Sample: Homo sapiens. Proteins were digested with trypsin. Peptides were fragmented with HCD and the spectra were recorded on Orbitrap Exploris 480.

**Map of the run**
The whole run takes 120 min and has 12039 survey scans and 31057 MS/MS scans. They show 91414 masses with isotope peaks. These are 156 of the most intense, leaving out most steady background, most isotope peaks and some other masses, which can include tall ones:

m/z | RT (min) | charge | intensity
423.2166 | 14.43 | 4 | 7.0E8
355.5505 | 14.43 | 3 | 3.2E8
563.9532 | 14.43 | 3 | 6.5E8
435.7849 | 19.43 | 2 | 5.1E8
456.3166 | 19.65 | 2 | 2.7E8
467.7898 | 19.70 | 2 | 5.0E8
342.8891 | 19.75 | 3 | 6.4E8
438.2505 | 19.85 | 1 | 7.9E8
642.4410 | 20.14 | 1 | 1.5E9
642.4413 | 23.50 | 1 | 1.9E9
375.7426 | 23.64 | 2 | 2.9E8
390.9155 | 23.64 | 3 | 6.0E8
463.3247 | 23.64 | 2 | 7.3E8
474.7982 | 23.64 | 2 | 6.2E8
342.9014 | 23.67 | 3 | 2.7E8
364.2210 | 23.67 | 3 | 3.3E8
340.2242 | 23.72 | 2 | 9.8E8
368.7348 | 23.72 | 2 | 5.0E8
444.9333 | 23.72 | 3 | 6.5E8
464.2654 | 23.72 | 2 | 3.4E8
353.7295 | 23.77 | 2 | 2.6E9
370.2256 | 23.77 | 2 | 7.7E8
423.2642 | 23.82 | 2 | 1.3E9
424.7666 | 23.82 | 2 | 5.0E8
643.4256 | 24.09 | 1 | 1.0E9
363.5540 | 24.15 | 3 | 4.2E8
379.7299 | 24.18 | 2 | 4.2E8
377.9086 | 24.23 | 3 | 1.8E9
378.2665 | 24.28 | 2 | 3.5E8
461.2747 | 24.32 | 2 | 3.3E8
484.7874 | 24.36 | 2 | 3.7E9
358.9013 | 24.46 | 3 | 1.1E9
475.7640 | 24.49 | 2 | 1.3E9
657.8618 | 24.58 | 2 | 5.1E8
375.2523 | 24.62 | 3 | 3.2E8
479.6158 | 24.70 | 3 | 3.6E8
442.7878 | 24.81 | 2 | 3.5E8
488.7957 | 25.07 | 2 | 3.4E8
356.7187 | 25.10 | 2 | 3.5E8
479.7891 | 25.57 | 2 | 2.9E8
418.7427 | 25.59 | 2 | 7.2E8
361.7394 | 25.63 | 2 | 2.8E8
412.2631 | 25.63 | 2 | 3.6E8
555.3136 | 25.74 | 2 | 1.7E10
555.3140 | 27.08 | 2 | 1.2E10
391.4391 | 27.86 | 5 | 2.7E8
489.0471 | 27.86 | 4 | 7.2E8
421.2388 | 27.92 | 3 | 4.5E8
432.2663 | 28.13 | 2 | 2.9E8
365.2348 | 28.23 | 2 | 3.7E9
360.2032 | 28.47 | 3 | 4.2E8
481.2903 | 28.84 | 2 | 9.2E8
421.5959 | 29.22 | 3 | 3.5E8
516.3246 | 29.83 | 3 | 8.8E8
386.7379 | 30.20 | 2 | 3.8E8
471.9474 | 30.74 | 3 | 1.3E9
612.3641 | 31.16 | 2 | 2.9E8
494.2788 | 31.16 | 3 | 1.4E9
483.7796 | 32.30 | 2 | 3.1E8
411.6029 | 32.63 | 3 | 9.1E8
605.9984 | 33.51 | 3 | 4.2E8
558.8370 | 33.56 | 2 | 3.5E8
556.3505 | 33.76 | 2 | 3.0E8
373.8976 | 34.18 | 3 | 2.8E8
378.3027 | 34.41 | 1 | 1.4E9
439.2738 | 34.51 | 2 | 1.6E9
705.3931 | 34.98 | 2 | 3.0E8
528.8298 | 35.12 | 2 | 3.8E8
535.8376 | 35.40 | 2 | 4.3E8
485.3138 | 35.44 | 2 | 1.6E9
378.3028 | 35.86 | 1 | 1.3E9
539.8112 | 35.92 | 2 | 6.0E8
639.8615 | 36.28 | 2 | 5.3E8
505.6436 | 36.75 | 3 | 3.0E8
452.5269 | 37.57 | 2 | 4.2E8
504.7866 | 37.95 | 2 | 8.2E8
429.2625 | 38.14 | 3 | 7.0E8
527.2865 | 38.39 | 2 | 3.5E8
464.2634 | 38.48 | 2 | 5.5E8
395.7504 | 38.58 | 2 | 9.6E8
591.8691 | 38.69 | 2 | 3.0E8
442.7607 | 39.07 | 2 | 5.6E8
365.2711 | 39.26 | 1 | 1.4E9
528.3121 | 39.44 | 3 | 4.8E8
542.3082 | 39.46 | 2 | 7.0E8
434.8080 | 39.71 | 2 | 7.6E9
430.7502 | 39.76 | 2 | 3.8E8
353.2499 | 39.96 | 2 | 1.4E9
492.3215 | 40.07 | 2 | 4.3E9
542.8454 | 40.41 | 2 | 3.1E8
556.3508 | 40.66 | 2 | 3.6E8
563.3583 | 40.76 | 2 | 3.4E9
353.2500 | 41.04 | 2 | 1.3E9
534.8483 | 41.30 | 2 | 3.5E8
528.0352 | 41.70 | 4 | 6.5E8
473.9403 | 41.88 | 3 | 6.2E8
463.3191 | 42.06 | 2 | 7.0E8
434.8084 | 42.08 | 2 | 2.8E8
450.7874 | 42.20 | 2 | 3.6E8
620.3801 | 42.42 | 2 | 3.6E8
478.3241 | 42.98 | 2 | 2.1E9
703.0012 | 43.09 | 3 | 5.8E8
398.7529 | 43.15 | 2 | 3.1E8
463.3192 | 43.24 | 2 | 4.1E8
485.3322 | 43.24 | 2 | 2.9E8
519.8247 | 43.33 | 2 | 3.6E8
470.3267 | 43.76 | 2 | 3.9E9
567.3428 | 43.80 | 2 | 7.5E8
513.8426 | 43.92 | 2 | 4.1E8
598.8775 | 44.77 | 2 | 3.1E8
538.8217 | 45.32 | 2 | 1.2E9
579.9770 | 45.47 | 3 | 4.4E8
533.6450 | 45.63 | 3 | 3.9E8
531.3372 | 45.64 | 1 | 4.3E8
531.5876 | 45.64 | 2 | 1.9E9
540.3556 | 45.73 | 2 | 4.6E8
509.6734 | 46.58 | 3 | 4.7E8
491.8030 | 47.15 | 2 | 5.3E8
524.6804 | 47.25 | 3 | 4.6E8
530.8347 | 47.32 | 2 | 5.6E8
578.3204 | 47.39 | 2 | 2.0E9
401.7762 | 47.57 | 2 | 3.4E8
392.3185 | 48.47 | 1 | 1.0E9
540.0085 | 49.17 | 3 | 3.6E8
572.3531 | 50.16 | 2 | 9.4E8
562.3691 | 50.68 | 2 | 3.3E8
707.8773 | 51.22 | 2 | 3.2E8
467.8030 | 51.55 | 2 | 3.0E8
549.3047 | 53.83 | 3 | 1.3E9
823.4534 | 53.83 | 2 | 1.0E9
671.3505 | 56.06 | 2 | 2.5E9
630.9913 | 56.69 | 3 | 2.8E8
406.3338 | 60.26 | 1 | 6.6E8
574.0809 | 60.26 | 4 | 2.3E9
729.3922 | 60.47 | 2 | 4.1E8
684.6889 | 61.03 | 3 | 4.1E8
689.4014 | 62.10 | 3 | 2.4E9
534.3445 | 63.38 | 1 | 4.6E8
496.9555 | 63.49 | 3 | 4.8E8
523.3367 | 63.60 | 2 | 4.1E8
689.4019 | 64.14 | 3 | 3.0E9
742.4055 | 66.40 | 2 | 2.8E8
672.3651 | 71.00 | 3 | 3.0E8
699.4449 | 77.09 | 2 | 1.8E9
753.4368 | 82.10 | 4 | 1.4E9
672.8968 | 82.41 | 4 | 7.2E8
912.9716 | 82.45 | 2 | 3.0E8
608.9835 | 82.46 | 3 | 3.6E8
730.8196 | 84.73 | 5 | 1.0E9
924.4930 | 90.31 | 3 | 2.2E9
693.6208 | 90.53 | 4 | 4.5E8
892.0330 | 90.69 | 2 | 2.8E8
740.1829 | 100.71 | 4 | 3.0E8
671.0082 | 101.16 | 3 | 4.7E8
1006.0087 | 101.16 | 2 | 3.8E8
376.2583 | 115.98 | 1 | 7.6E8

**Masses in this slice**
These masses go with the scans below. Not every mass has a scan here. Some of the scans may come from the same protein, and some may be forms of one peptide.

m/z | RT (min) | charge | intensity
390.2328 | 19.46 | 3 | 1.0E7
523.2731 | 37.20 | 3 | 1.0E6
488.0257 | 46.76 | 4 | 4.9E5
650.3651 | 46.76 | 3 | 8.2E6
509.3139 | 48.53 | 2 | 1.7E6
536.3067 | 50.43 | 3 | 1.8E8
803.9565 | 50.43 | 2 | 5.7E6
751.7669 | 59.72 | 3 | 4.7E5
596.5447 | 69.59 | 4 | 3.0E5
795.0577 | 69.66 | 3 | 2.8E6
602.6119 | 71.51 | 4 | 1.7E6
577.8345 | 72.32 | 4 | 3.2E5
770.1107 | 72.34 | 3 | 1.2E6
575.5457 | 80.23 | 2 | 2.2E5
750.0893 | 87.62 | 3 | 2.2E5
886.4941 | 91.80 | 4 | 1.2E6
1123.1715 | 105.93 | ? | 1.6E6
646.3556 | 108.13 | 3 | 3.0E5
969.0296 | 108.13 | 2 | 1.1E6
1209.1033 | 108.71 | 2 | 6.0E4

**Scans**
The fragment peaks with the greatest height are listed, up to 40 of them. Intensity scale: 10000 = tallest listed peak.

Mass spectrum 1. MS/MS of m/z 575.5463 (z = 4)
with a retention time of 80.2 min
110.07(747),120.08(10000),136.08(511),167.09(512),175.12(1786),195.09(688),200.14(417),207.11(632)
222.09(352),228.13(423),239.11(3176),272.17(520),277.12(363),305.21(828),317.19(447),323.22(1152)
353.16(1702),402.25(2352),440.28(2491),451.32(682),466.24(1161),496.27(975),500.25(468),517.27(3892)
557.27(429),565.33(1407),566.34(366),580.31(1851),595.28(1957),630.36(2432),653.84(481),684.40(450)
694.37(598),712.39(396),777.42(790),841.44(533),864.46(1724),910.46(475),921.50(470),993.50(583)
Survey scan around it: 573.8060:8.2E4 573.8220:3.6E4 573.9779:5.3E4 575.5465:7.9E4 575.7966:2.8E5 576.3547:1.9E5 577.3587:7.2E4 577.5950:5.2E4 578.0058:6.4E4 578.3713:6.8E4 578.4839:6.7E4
Sequences that fit:
  [+304.2071]-THNLEPYFESFIN[+0.9840]NLR 98%
Protein: Keratin, type II cytoskeletal 1 (KRT1, P04264) (or a close relative), a common contaminant
Matched peaks: {"immonium H": 110.07, "immonium F": 120.08, "immonium Y": 136.08, "y(1)": 175.12, "NL-CO internal": 200.14, "NL internal": 228.13, "FE internal": 277.12, "intact tag": 305.21, "y(3)": 402.25, "y(4)-NH3": 500.25, "y(4)": 517.27, "b(7)^2": 580.31, "y(5)": 630.36, "b(8)^2": 653.84, "y(6)": 777.42, "y(7)": 864.46, "y(8)": 993.50}

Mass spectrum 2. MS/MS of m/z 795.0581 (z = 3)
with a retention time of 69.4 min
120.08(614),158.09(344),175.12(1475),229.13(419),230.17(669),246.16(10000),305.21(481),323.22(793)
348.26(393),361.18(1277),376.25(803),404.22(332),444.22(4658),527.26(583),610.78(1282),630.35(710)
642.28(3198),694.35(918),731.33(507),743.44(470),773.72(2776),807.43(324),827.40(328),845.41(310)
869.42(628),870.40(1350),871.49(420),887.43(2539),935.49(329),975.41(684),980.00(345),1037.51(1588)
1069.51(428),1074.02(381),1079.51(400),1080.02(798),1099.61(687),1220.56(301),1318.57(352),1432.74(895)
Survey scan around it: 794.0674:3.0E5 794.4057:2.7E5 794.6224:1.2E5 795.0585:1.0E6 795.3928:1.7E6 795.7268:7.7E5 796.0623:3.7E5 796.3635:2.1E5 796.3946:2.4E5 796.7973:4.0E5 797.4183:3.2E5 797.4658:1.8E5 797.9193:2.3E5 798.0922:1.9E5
Sequences that fit:
  [+304.2071]-AM[+15.9949]GNLQIDFADPSRADDAR 99%
Protein: Guanine nucleotide-binding protein G(i) subunit alpha-2 (GNAI2, P04899)
Matched peaks: {"immonium F": 120.08, "y(1)-NH3": 158.09, "y(1)": 175.12, "y(2)-NH3": 229.13, "y(2)": 246.16, "intact tag": 305.21, "a(1)": 348.26, "y(3)": 361.18, "b(1)": 376.25, "y(8)^2": 444.22, "PSRAD internal": 527.26, "y(11)^2": 610.78, "b(4)-CH4SO": 630.35, "PSRADD internal": 642.28, "b(4)": 694.35, "b(5)-CH4SO": 743.44, "precursor-CH4SO^3": 773.72, "b(5)": 807.43, "y(15)^2": 845.41, "y(8)-H2O": 869.42, "y(8)-NH3": 870.40, "b(6)-CH4SO": 871.49, "y(8)": 887.43, "b(6)": 935.49, "b(17)^2": 1069.51, "b(8)-CH4SO": 1099.61, "y(11)": 1220.56, "y(12)-NH3": 1318.57, "b(11)-CH4SO": 1432.74}

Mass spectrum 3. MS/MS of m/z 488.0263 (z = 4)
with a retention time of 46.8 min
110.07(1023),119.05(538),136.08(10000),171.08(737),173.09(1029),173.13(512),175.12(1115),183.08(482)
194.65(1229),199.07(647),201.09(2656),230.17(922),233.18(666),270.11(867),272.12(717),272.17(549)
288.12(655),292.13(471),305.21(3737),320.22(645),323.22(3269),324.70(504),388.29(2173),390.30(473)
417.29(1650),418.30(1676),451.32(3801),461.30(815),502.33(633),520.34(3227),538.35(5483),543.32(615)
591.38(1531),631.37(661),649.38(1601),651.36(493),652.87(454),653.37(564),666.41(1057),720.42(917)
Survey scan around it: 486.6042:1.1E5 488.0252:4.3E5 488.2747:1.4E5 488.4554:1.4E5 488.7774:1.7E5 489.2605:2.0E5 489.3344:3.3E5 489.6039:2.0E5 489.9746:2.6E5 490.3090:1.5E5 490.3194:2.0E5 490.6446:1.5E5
Sequences that fit:
  SK[+304.2071]AEAESLYQSK[+304.2071] 99%
Protein: Keratin, type II cytoskeletal 1 (KRT1, P04264) (or a close relative), a common contaminant
Matched peaks: {"immonium Y": 136.08, "AE-CO internal": 173.09, "AE-H2O internal": 183.08, "AE internal": 201.09, "AES-H2O internal": 270.11, "AEA internal": 272.12, "AES internal": 288.12, "YQ internal": 292.13, "intact tag": 305.21, "y(3)-H2O^2": 324.70, "y(1)": 451.32, "b(2)-H2O": 502.33, "b(2)": 520.34, "y(2)": 538.35, "b(3)": 591.38, "y(3)-NH3": 649.38, "y(3)": 666.41, "b(4)": 720.42}

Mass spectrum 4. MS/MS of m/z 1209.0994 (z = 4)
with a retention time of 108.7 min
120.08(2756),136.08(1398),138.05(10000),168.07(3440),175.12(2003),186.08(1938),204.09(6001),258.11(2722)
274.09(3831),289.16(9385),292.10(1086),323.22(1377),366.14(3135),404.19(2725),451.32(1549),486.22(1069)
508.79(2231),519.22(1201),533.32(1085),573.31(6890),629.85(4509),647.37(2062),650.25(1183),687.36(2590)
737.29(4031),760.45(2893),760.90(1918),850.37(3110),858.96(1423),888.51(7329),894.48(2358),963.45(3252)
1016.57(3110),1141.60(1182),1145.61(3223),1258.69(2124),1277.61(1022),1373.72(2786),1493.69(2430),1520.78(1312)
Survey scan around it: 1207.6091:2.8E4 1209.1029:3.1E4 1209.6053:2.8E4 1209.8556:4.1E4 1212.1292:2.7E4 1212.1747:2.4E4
Sequences that fit:
  [+304.2071]-LDNLQQEIDFLTALYQAELSQMQTQISETNVILSMDN[+0.9840]NR isolated at M+1 30%
  [+304.2071]-LDNLQQEIDFLTALYQ[+0.9840]AELSQMQTQISETNVILSMDN[+0.9840]NR 20%
  [+304.2071]-LDNLQQEIDFLTALYQAELSQMQTQ[+0.9840]ISETNVILSMDN[+0.9840]NR 10%
  [+304.2071]-LDNLQQEIDFLTALYQAELSQMQ[+0.9840]TQISETNVILSMDN[+0.9840]NR 10%
Protein: Keratin, type II cytoskeletal 1 (KRT1, P04264) (or a close relative), a common contaminant, if the peptide is right
Matched peaks (top candidate): {"immonium F": 120.08, "immonium Y": 136.08, "y(1)": 175.12, "QE internal": 258.11, "y(2)": 289.16, "y(3)": 404.19, "QEID internal": 486.22, "y(4)": 519.22, "b(2)": 533.32, "b(3)": 647.37, "y(5)": 650.25, "y(6)": 737.29, "b(4)": 760.45, "y(7)": 850.37, "b(5)": 888.51, "y(8)": 963.45, "b(6)": 1016.57, "b(7)": 1145.61, "b(8)": 1258.69, "y(11)": 1277.61, "b(9)": 1373.72, "y(13)": 1493.69, "b(10)": 1520.78}

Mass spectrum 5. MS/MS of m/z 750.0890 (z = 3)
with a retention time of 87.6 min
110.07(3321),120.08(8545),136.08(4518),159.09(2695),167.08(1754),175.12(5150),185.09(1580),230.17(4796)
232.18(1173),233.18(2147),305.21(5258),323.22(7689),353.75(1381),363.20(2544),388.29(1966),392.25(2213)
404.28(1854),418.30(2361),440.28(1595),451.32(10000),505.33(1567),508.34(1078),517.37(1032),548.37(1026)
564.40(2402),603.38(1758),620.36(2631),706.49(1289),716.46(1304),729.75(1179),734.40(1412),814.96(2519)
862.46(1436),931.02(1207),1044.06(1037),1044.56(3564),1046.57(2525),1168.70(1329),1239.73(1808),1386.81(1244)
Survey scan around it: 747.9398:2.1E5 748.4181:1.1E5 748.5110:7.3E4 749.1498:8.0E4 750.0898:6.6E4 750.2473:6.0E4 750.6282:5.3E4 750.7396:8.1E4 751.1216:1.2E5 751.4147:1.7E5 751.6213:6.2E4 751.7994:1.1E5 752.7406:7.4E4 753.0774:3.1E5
Sequences that fit:
  [+304.2071]-SLN[+0.9840]NQFASFIDK[+304.2071]VR 99%
Protein: Keratin, type II cytoskeletal 1 (KRT1, P04264) (or a close relative), a common contaminant
Matched peaks: {"immonium F": 120.08, "y(1)": 175.12, "intact tag": 305.21, "y(3)^2": 353.75, "b(1)": 392.25, "b(2)": 505.33, "b(3)": 620.36, "y(3)": 706.49, "b(4)": 734.40, "y(11)^2": 814.96, "b(5)": 862.46, "y(7)": 1168.70, "y(8)": 1239.73, "y(9)": 1386.81}

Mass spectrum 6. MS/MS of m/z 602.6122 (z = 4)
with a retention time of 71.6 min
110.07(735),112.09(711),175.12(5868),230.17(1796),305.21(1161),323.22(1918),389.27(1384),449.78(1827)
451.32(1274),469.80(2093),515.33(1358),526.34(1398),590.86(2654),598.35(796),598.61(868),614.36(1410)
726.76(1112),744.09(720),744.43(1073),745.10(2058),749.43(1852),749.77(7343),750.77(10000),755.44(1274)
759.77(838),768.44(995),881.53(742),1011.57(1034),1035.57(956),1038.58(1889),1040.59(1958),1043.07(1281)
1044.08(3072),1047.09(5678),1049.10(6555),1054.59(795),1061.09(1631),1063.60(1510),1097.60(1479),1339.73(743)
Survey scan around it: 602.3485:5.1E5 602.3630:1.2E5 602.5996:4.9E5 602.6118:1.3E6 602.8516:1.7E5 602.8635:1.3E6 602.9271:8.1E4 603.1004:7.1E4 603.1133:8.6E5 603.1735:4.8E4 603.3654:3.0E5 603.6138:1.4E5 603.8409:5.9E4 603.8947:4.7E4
Sequences that fit:
  [+304.2071]-NSK[+304.2071]IEISELNRVIQR 90%
Protein: Keratin, type II cytoskeletal 1 (KRT1, P04264) (or a close relative), a common contaminant
Matched peaks: {"immonium R-NH3": 112.09, "y(1)": 175.12, "intact tag": 305.21, "y(7)^2": 449.78, "b(3)^2": 469.80, "y(4)": 515.33, "b(4)^2": 526.34, "b(5)^2": 590.86, "precursor-NH3^4": 598.35, "precursor-NH3^4+i": 598.61, "y(10)^2": 614.36, "b(14)^3": 745.10, "b(8)^2": 755.44, "y(6)-NH3": 768.44, "y(7)-NH3": 881.53, "y(9)-NH3": 1097.60, "y(11)-NH3": 1339.73}

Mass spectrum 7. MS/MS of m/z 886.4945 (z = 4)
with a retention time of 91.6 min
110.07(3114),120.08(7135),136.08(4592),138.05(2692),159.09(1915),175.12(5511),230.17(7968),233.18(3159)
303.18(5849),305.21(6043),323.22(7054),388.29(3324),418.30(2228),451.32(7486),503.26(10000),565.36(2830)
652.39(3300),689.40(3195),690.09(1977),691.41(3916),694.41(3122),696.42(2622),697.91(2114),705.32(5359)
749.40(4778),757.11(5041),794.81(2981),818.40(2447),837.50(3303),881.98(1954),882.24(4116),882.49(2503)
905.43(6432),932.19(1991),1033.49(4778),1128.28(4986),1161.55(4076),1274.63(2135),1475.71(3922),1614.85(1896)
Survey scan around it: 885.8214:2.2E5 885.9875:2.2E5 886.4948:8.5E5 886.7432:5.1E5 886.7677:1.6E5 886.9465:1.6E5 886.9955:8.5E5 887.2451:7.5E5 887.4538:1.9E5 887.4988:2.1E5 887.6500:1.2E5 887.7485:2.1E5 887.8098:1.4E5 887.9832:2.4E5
Sequences that fit:
  [+304.2071]-SEIDNVK[+304.2071]K[+304.2071]QISNLQQSISDAEQR 99%
Protein: Keratin, type II cytoskeletal 1 (KRT1, P04264) (or a close relative), a common contaminant
Matched peaks: {"y(1)": 175.12, "y(2)": 303.18, "intact tag": 305.21, "y(4)": 503.26, "b(9)^3": 652.39, "b(7)-NH3^2": 689.40, "b(10)^3": 690.09, "b(7)^2": 697.91, "y(6)": 705.32, "b(4)": 749.40, "b(12)^3": 757.11, "b(13)^3": 794.81, "y(7)": 818.40, "b(14)^3": 837.50, "precursor-H2O^4": 881.98, "precursor-NH3^4": 882.24, "precursor-NH3^4+i": 882.49, "y(8)": 905.43, "y(19)^3": 932.19, "y(9)": 1033.49, "y(10)": 1161.55, "y(11)": 1274.63, "y(13)": 1475.71}

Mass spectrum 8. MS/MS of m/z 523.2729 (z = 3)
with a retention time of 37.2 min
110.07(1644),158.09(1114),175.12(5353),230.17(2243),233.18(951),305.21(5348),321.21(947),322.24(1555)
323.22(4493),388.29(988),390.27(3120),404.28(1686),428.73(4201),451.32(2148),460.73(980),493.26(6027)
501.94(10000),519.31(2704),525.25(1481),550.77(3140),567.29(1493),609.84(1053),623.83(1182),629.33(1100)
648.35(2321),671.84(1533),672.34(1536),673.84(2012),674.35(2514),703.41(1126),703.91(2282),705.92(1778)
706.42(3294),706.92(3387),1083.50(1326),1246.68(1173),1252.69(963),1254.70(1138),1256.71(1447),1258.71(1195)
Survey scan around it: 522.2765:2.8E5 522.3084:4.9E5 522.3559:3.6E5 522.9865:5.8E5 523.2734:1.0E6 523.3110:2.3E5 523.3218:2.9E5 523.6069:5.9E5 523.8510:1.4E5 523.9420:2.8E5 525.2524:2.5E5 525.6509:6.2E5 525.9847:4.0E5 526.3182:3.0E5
Sequences that fit:
  [+304.2071]-VN[+0.9840]EAREELM[+15.9949]R 99%
Protein: ADP-ribosylation factor 1 (ARF1, P84077) (or a close relative)
Matched peaks: {"y(1)-NH3": 158.09, "y(1)": 175.12, "intact tag": 305.21, "b(1)": 404.28, "y(7)-CH4SO^2": 428.73, "y(7)^2": 460.73, "y(8)-CH4SO^2": 493.26, "precursor-CH4SO^3": 501.94, "b(2)": 519.31, "y(8)^2": 525.25, "b(7)^2": 567.29, "b(8)^2": 623.83, "y(5)-CH4SO": 629.33, "b(3)": 648.35}

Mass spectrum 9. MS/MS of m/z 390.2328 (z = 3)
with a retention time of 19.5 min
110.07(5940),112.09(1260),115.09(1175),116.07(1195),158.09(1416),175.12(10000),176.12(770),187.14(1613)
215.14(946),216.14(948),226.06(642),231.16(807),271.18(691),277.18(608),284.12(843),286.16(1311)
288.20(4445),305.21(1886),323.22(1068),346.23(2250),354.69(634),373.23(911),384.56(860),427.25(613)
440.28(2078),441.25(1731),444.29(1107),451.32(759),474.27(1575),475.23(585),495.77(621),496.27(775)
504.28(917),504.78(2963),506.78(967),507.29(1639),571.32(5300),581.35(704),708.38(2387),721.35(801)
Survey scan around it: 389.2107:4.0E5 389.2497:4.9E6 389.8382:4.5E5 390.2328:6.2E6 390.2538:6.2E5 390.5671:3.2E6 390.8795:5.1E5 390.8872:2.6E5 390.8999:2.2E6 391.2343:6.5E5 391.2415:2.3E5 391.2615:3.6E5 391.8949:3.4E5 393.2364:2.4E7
Sequences that fit:
  [+304.2071]-RHPGELR 99%
Protein: C4b-binding protein alpha chain (C4BPA, P04003)
Matched peaks: {"immonium H": 110.07, "immonium R-NH3": 112.09, "y(1)-NH3": 158.09, "y(1)": 175.12, "b(1)^2": 231.16, "y(2)-NH3": 271.18, "PGE internal": 284.12, "y(5)^2": 286.16, "y(2)": 288.20, "intact tag": 305.21, "y(6)^2": 354.69, "precursor-NH3^3": 384.56, "b(5)^2": 441.25, "y(4)": 474.27, "y(5)": 571.32, "b(2)-NH3": 581.35, "y(6)": 708.38}

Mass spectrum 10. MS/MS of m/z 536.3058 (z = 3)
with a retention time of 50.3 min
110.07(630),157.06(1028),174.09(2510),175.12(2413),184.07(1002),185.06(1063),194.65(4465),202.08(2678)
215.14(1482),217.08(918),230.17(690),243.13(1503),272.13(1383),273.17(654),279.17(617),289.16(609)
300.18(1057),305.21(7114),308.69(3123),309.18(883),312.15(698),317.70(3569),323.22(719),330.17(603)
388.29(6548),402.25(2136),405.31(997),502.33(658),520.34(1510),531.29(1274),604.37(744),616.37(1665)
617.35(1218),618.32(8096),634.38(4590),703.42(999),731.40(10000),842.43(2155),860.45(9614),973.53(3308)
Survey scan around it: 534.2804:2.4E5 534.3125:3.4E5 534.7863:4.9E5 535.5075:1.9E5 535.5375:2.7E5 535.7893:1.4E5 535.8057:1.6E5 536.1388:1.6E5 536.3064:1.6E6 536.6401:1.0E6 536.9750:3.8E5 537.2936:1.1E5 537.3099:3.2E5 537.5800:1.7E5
Sequences that fit:
  NSK[+304.2071]IEISELNR 99%
Protein: Keratin, type II cytoskeletal 1 (KRT1, P04264) (or a close relative), a common contaminant
Matched peaks: {"a(2)": 174.09, "y(1)": 175.12, "b(2)-H2O": 184.07, "b(2)-NH3": 185.06, "b(2)": 202.08, "IE-CO internal": 215.14, "SE internal": 217.08, "IE internal": 243.13, "y(2)-NH3": 272.13, "y(2)": 289.16, "intact tag": 305.21, "b(3)-H2O^2": 308.69, "b(3)-NH3^2": 309.18, "EIS-H2O internal": 312.15, "b(3)^2": 317.70, "EIS internal": 330.17, "y(3)": 402.25, "SK[+304.2071]-H2O internal": 502.33, "SK[+304.2071] internal": 520.34, "y(4)": 531.29, "b(3)-H2O": 616.37, "b(3)-NH3": 617.35, "y(5)": 618.32, "b(3)": 634.38, "y(9)^2": 703.42, "y(6)": 731.40, "y(7)-H2O": 842.43, "y(7)": 860.45, "y(8)": 973.53}

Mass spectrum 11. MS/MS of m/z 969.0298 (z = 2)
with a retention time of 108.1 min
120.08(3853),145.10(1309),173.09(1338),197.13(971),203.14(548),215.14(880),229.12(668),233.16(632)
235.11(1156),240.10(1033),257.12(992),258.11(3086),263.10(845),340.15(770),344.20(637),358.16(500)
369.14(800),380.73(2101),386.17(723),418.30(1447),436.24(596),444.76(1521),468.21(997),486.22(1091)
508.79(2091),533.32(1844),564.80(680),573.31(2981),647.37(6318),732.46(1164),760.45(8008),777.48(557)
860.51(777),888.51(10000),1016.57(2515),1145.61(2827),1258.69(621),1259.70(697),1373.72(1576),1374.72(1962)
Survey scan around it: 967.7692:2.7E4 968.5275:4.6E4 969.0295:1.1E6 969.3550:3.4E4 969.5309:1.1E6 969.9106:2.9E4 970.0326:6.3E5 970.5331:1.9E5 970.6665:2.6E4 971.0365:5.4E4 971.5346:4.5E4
Sequences that fit:
  [+304.2071]-LDNLQQEIDFLTAL 99%
Protein: Keratin, type II cytoskeletal 1 (KRT1, P04264) (or a close relative), a common contaminant
Matched peaks: {"immonium F": 120.08, "TA-CO internal": 145.10, "TA internal": 173.09, "LT-H2O internal": 197.13, "y(2)": 203.14, "LT internal": 215.14, "ID internal": 229.12, "DF-CO internal": 235.11, "QE-H2O internal": 240.10, "QQ internal": 257.12, "QE internal": 258.11, "DF internal": 263.10, "EID-H2O internal": 340.15, "EID internal": 358.16, "QQE internal": 386.17, "b(1)": 418.30, "QEID internal": 486.22, "b(2)": 533.32, "b(3)": 647.37, "a(4)": 732.46, "b(4)": 760.45, "a(5)": 860.51, "b(5)": 888.51, "b(6)": 1016.57, "b(7)": 1145.61, "b(8)": 1258.69, "b(8)+i": 1259.70, "b(9)": 1373.72, "b(9)+i": 1374.72}

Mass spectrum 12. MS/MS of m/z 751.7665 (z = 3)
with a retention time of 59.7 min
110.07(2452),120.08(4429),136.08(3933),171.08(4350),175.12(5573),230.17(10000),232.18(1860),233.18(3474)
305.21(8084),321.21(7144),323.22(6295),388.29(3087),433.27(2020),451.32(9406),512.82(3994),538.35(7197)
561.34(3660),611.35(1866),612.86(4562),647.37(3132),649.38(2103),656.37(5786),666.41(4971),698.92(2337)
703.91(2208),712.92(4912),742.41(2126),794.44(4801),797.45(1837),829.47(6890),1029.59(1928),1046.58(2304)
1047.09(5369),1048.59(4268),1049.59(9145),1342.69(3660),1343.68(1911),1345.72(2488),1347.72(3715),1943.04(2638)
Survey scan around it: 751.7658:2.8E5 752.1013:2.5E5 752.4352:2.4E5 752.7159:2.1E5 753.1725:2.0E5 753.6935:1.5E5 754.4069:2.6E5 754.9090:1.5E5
Relative to scan 3, this peptide measures about 304.20 Da heavier. Recurring here: that scan's y(1), y(2) and y(3).
Sequences that fit:
  [+304.2071]-SK[+304.2071]AEAESLYQSK[+304.2071] 99%
Protein: Keratin, type II cytoskeletal 1 (KRT1, P04264) (or a close relative), a common contaminant
Matched peaks: {"immonium Y": 136.08, "intact tag": 305.21, "y(1)": 451.32, "b(4)^2": 512.82, "y(2)": 538.35, "b(6)^2": 612.86, "b(7)-H2O^2": 647.37, "y(3)-NH3": 649.38, "b(7)^2": 656.37, "y(3)": 666.41, "b(8)-H2O^2": 703.91, "b(8)^2": 712.92, "b(9)^2": 794.44, "y(4)": 829.47, "y(6)": 1029.59}

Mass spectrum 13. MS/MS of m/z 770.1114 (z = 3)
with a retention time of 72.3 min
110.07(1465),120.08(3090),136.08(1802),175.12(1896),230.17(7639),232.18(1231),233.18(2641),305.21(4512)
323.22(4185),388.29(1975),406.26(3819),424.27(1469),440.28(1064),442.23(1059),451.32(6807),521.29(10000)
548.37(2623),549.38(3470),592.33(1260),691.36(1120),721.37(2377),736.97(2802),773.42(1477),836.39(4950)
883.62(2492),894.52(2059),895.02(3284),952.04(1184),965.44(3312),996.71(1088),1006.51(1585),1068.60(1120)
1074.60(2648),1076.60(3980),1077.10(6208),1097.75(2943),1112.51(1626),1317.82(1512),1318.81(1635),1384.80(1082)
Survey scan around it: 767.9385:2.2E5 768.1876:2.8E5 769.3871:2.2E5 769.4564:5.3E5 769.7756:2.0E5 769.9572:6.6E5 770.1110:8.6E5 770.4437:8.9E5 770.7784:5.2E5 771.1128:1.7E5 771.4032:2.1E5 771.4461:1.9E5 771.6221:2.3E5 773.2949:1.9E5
Sequences that fit:
  [+304.2071]-TN[+0.9840]AEN[+0.9840]EFVTIK[+304.2071]K[+304.2071] 99%
Protein: Keratin, type II cytoskeletal 1 (KRT1, P04264) (or a close relative), a common contaminant
Matched peaks: {"immonium F": 120.08, "intact tag": 305.21, "b(1)": 406.26, "y(1)": 451.32, "b(2)": 521.29, "y(4)^2": 549.38, "b(3)": 592.33, "b(4)": 721.37, "y(7)^2": 736.97, "b(5)": 836.39, "y(2)": 883.62, "y(10)^2": 894.52, "y(10)^2+i": 895.02, "y(11)^2": 952.04, "b(6)": 965.44, "y(3)": 996.71, "y(4)": 1097.75, "b(7)": 1112.51}

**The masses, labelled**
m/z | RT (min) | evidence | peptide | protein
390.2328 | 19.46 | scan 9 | [+304.2071]-RHPGELR | C4BPA
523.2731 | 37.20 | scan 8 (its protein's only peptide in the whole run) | [+304.2071]-VN[+0.9840]EAREELM[+15.9949]R | ARF1 (or a close relative) (rests on one peptide)
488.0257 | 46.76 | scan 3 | SK[+304.2071]AEAESLYQSK[+304.2071] | KRT1 (or a close relative), a contaminant
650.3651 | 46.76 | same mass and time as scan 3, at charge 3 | SK[+304.2071]AEAESLYQSK[+304.2071] | KRT1 (or a close relative), a contaminant
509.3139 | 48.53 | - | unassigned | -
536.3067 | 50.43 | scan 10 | NSK[+304.2071]IEISELNR | KRT1 (or a close relative), a contaminant
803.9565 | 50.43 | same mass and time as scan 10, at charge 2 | NSK[+304.2071]IEISELNR | KRT1 (or a close relative), a contaminant
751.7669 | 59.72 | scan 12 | [+304.2071]-SK[+304.2071]AEAESLYQSK[+304.2071] | KRT1 (or a close relative), a contaminant
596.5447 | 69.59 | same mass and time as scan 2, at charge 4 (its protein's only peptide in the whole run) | [+304.2071]-AM[+15.9949]GNLQIDFADPSRADDAR | GNAI2 (rests on one peptide)
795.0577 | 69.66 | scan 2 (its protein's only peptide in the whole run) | [+304.2071]-AM[+15.9949]GNLQIDFADPSRADDAR | GNAI2 (rests on one peptide)
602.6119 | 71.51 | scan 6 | [+304.2071]-NSK[+304.2071]IEISELNRVIQR | KRT1 (or a close relative), a contaminant
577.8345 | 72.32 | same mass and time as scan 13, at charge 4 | [+304.2071]-TN[+0.9840]AEN[+0.9840]EFVTIK[+304.2071]K[+304.2071] | KRT1 (or a close relative), a contaminant
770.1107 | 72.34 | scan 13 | [+304.2071]-TN[+0.9840]AEN[+0.9840]EFVTIK[+304.2071]K[+304.2071] | KRT1 (or a close relative), a contaminant
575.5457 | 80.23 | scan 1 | [+304.2071]-THNLEPYFESFIN[+0.9840]NLR | KRT1 (or a close relative), a contaminant
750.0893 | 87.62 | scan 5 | [+304.2071]-SLN[+0.9840]NQFASFIDK[+304.2071]VR | KRT1 (or a close relative), a contaminant
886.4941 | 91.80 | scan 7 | [+304.2071]-SEIDNVK[+304.2071]K[+304.2071]QISNLQQSISDAEQR | KRT1 (or a close relative), a contaminant
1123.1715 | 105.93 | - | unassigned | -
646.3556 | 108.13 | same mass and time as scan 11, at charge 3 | [+304.2071]-LDNLQQEIDFLTAL | KRT1 (or a close relative), a contaminant
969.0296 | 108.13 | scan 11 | [+304.2071]-LDNLQQEIDFLTAL | KRT1 (or a close relative), a contaminant
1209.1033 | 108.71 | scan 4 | [+304.2071]-LDNLQQEIDFLTALYQAELSQMQTQISETNVILSMDN[+0.9840]NR isolated at M+1 (only a guess) | KRT1 (or a close relative), a contaminant, if the peptide is right

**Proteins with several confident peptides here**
- Scans 1, 3, 5, 6, 7, 10, 11, 12 and 13: 8 peptides of Keratin, type II cytoskeletal 1 (KRT1, P04264), a common contaminant. These scans cover residues 186-199, 224-239, 278-289, 305-318, 365-376, 393-407 and 410-432 of its 644 residues. Scan 4 may belong here too.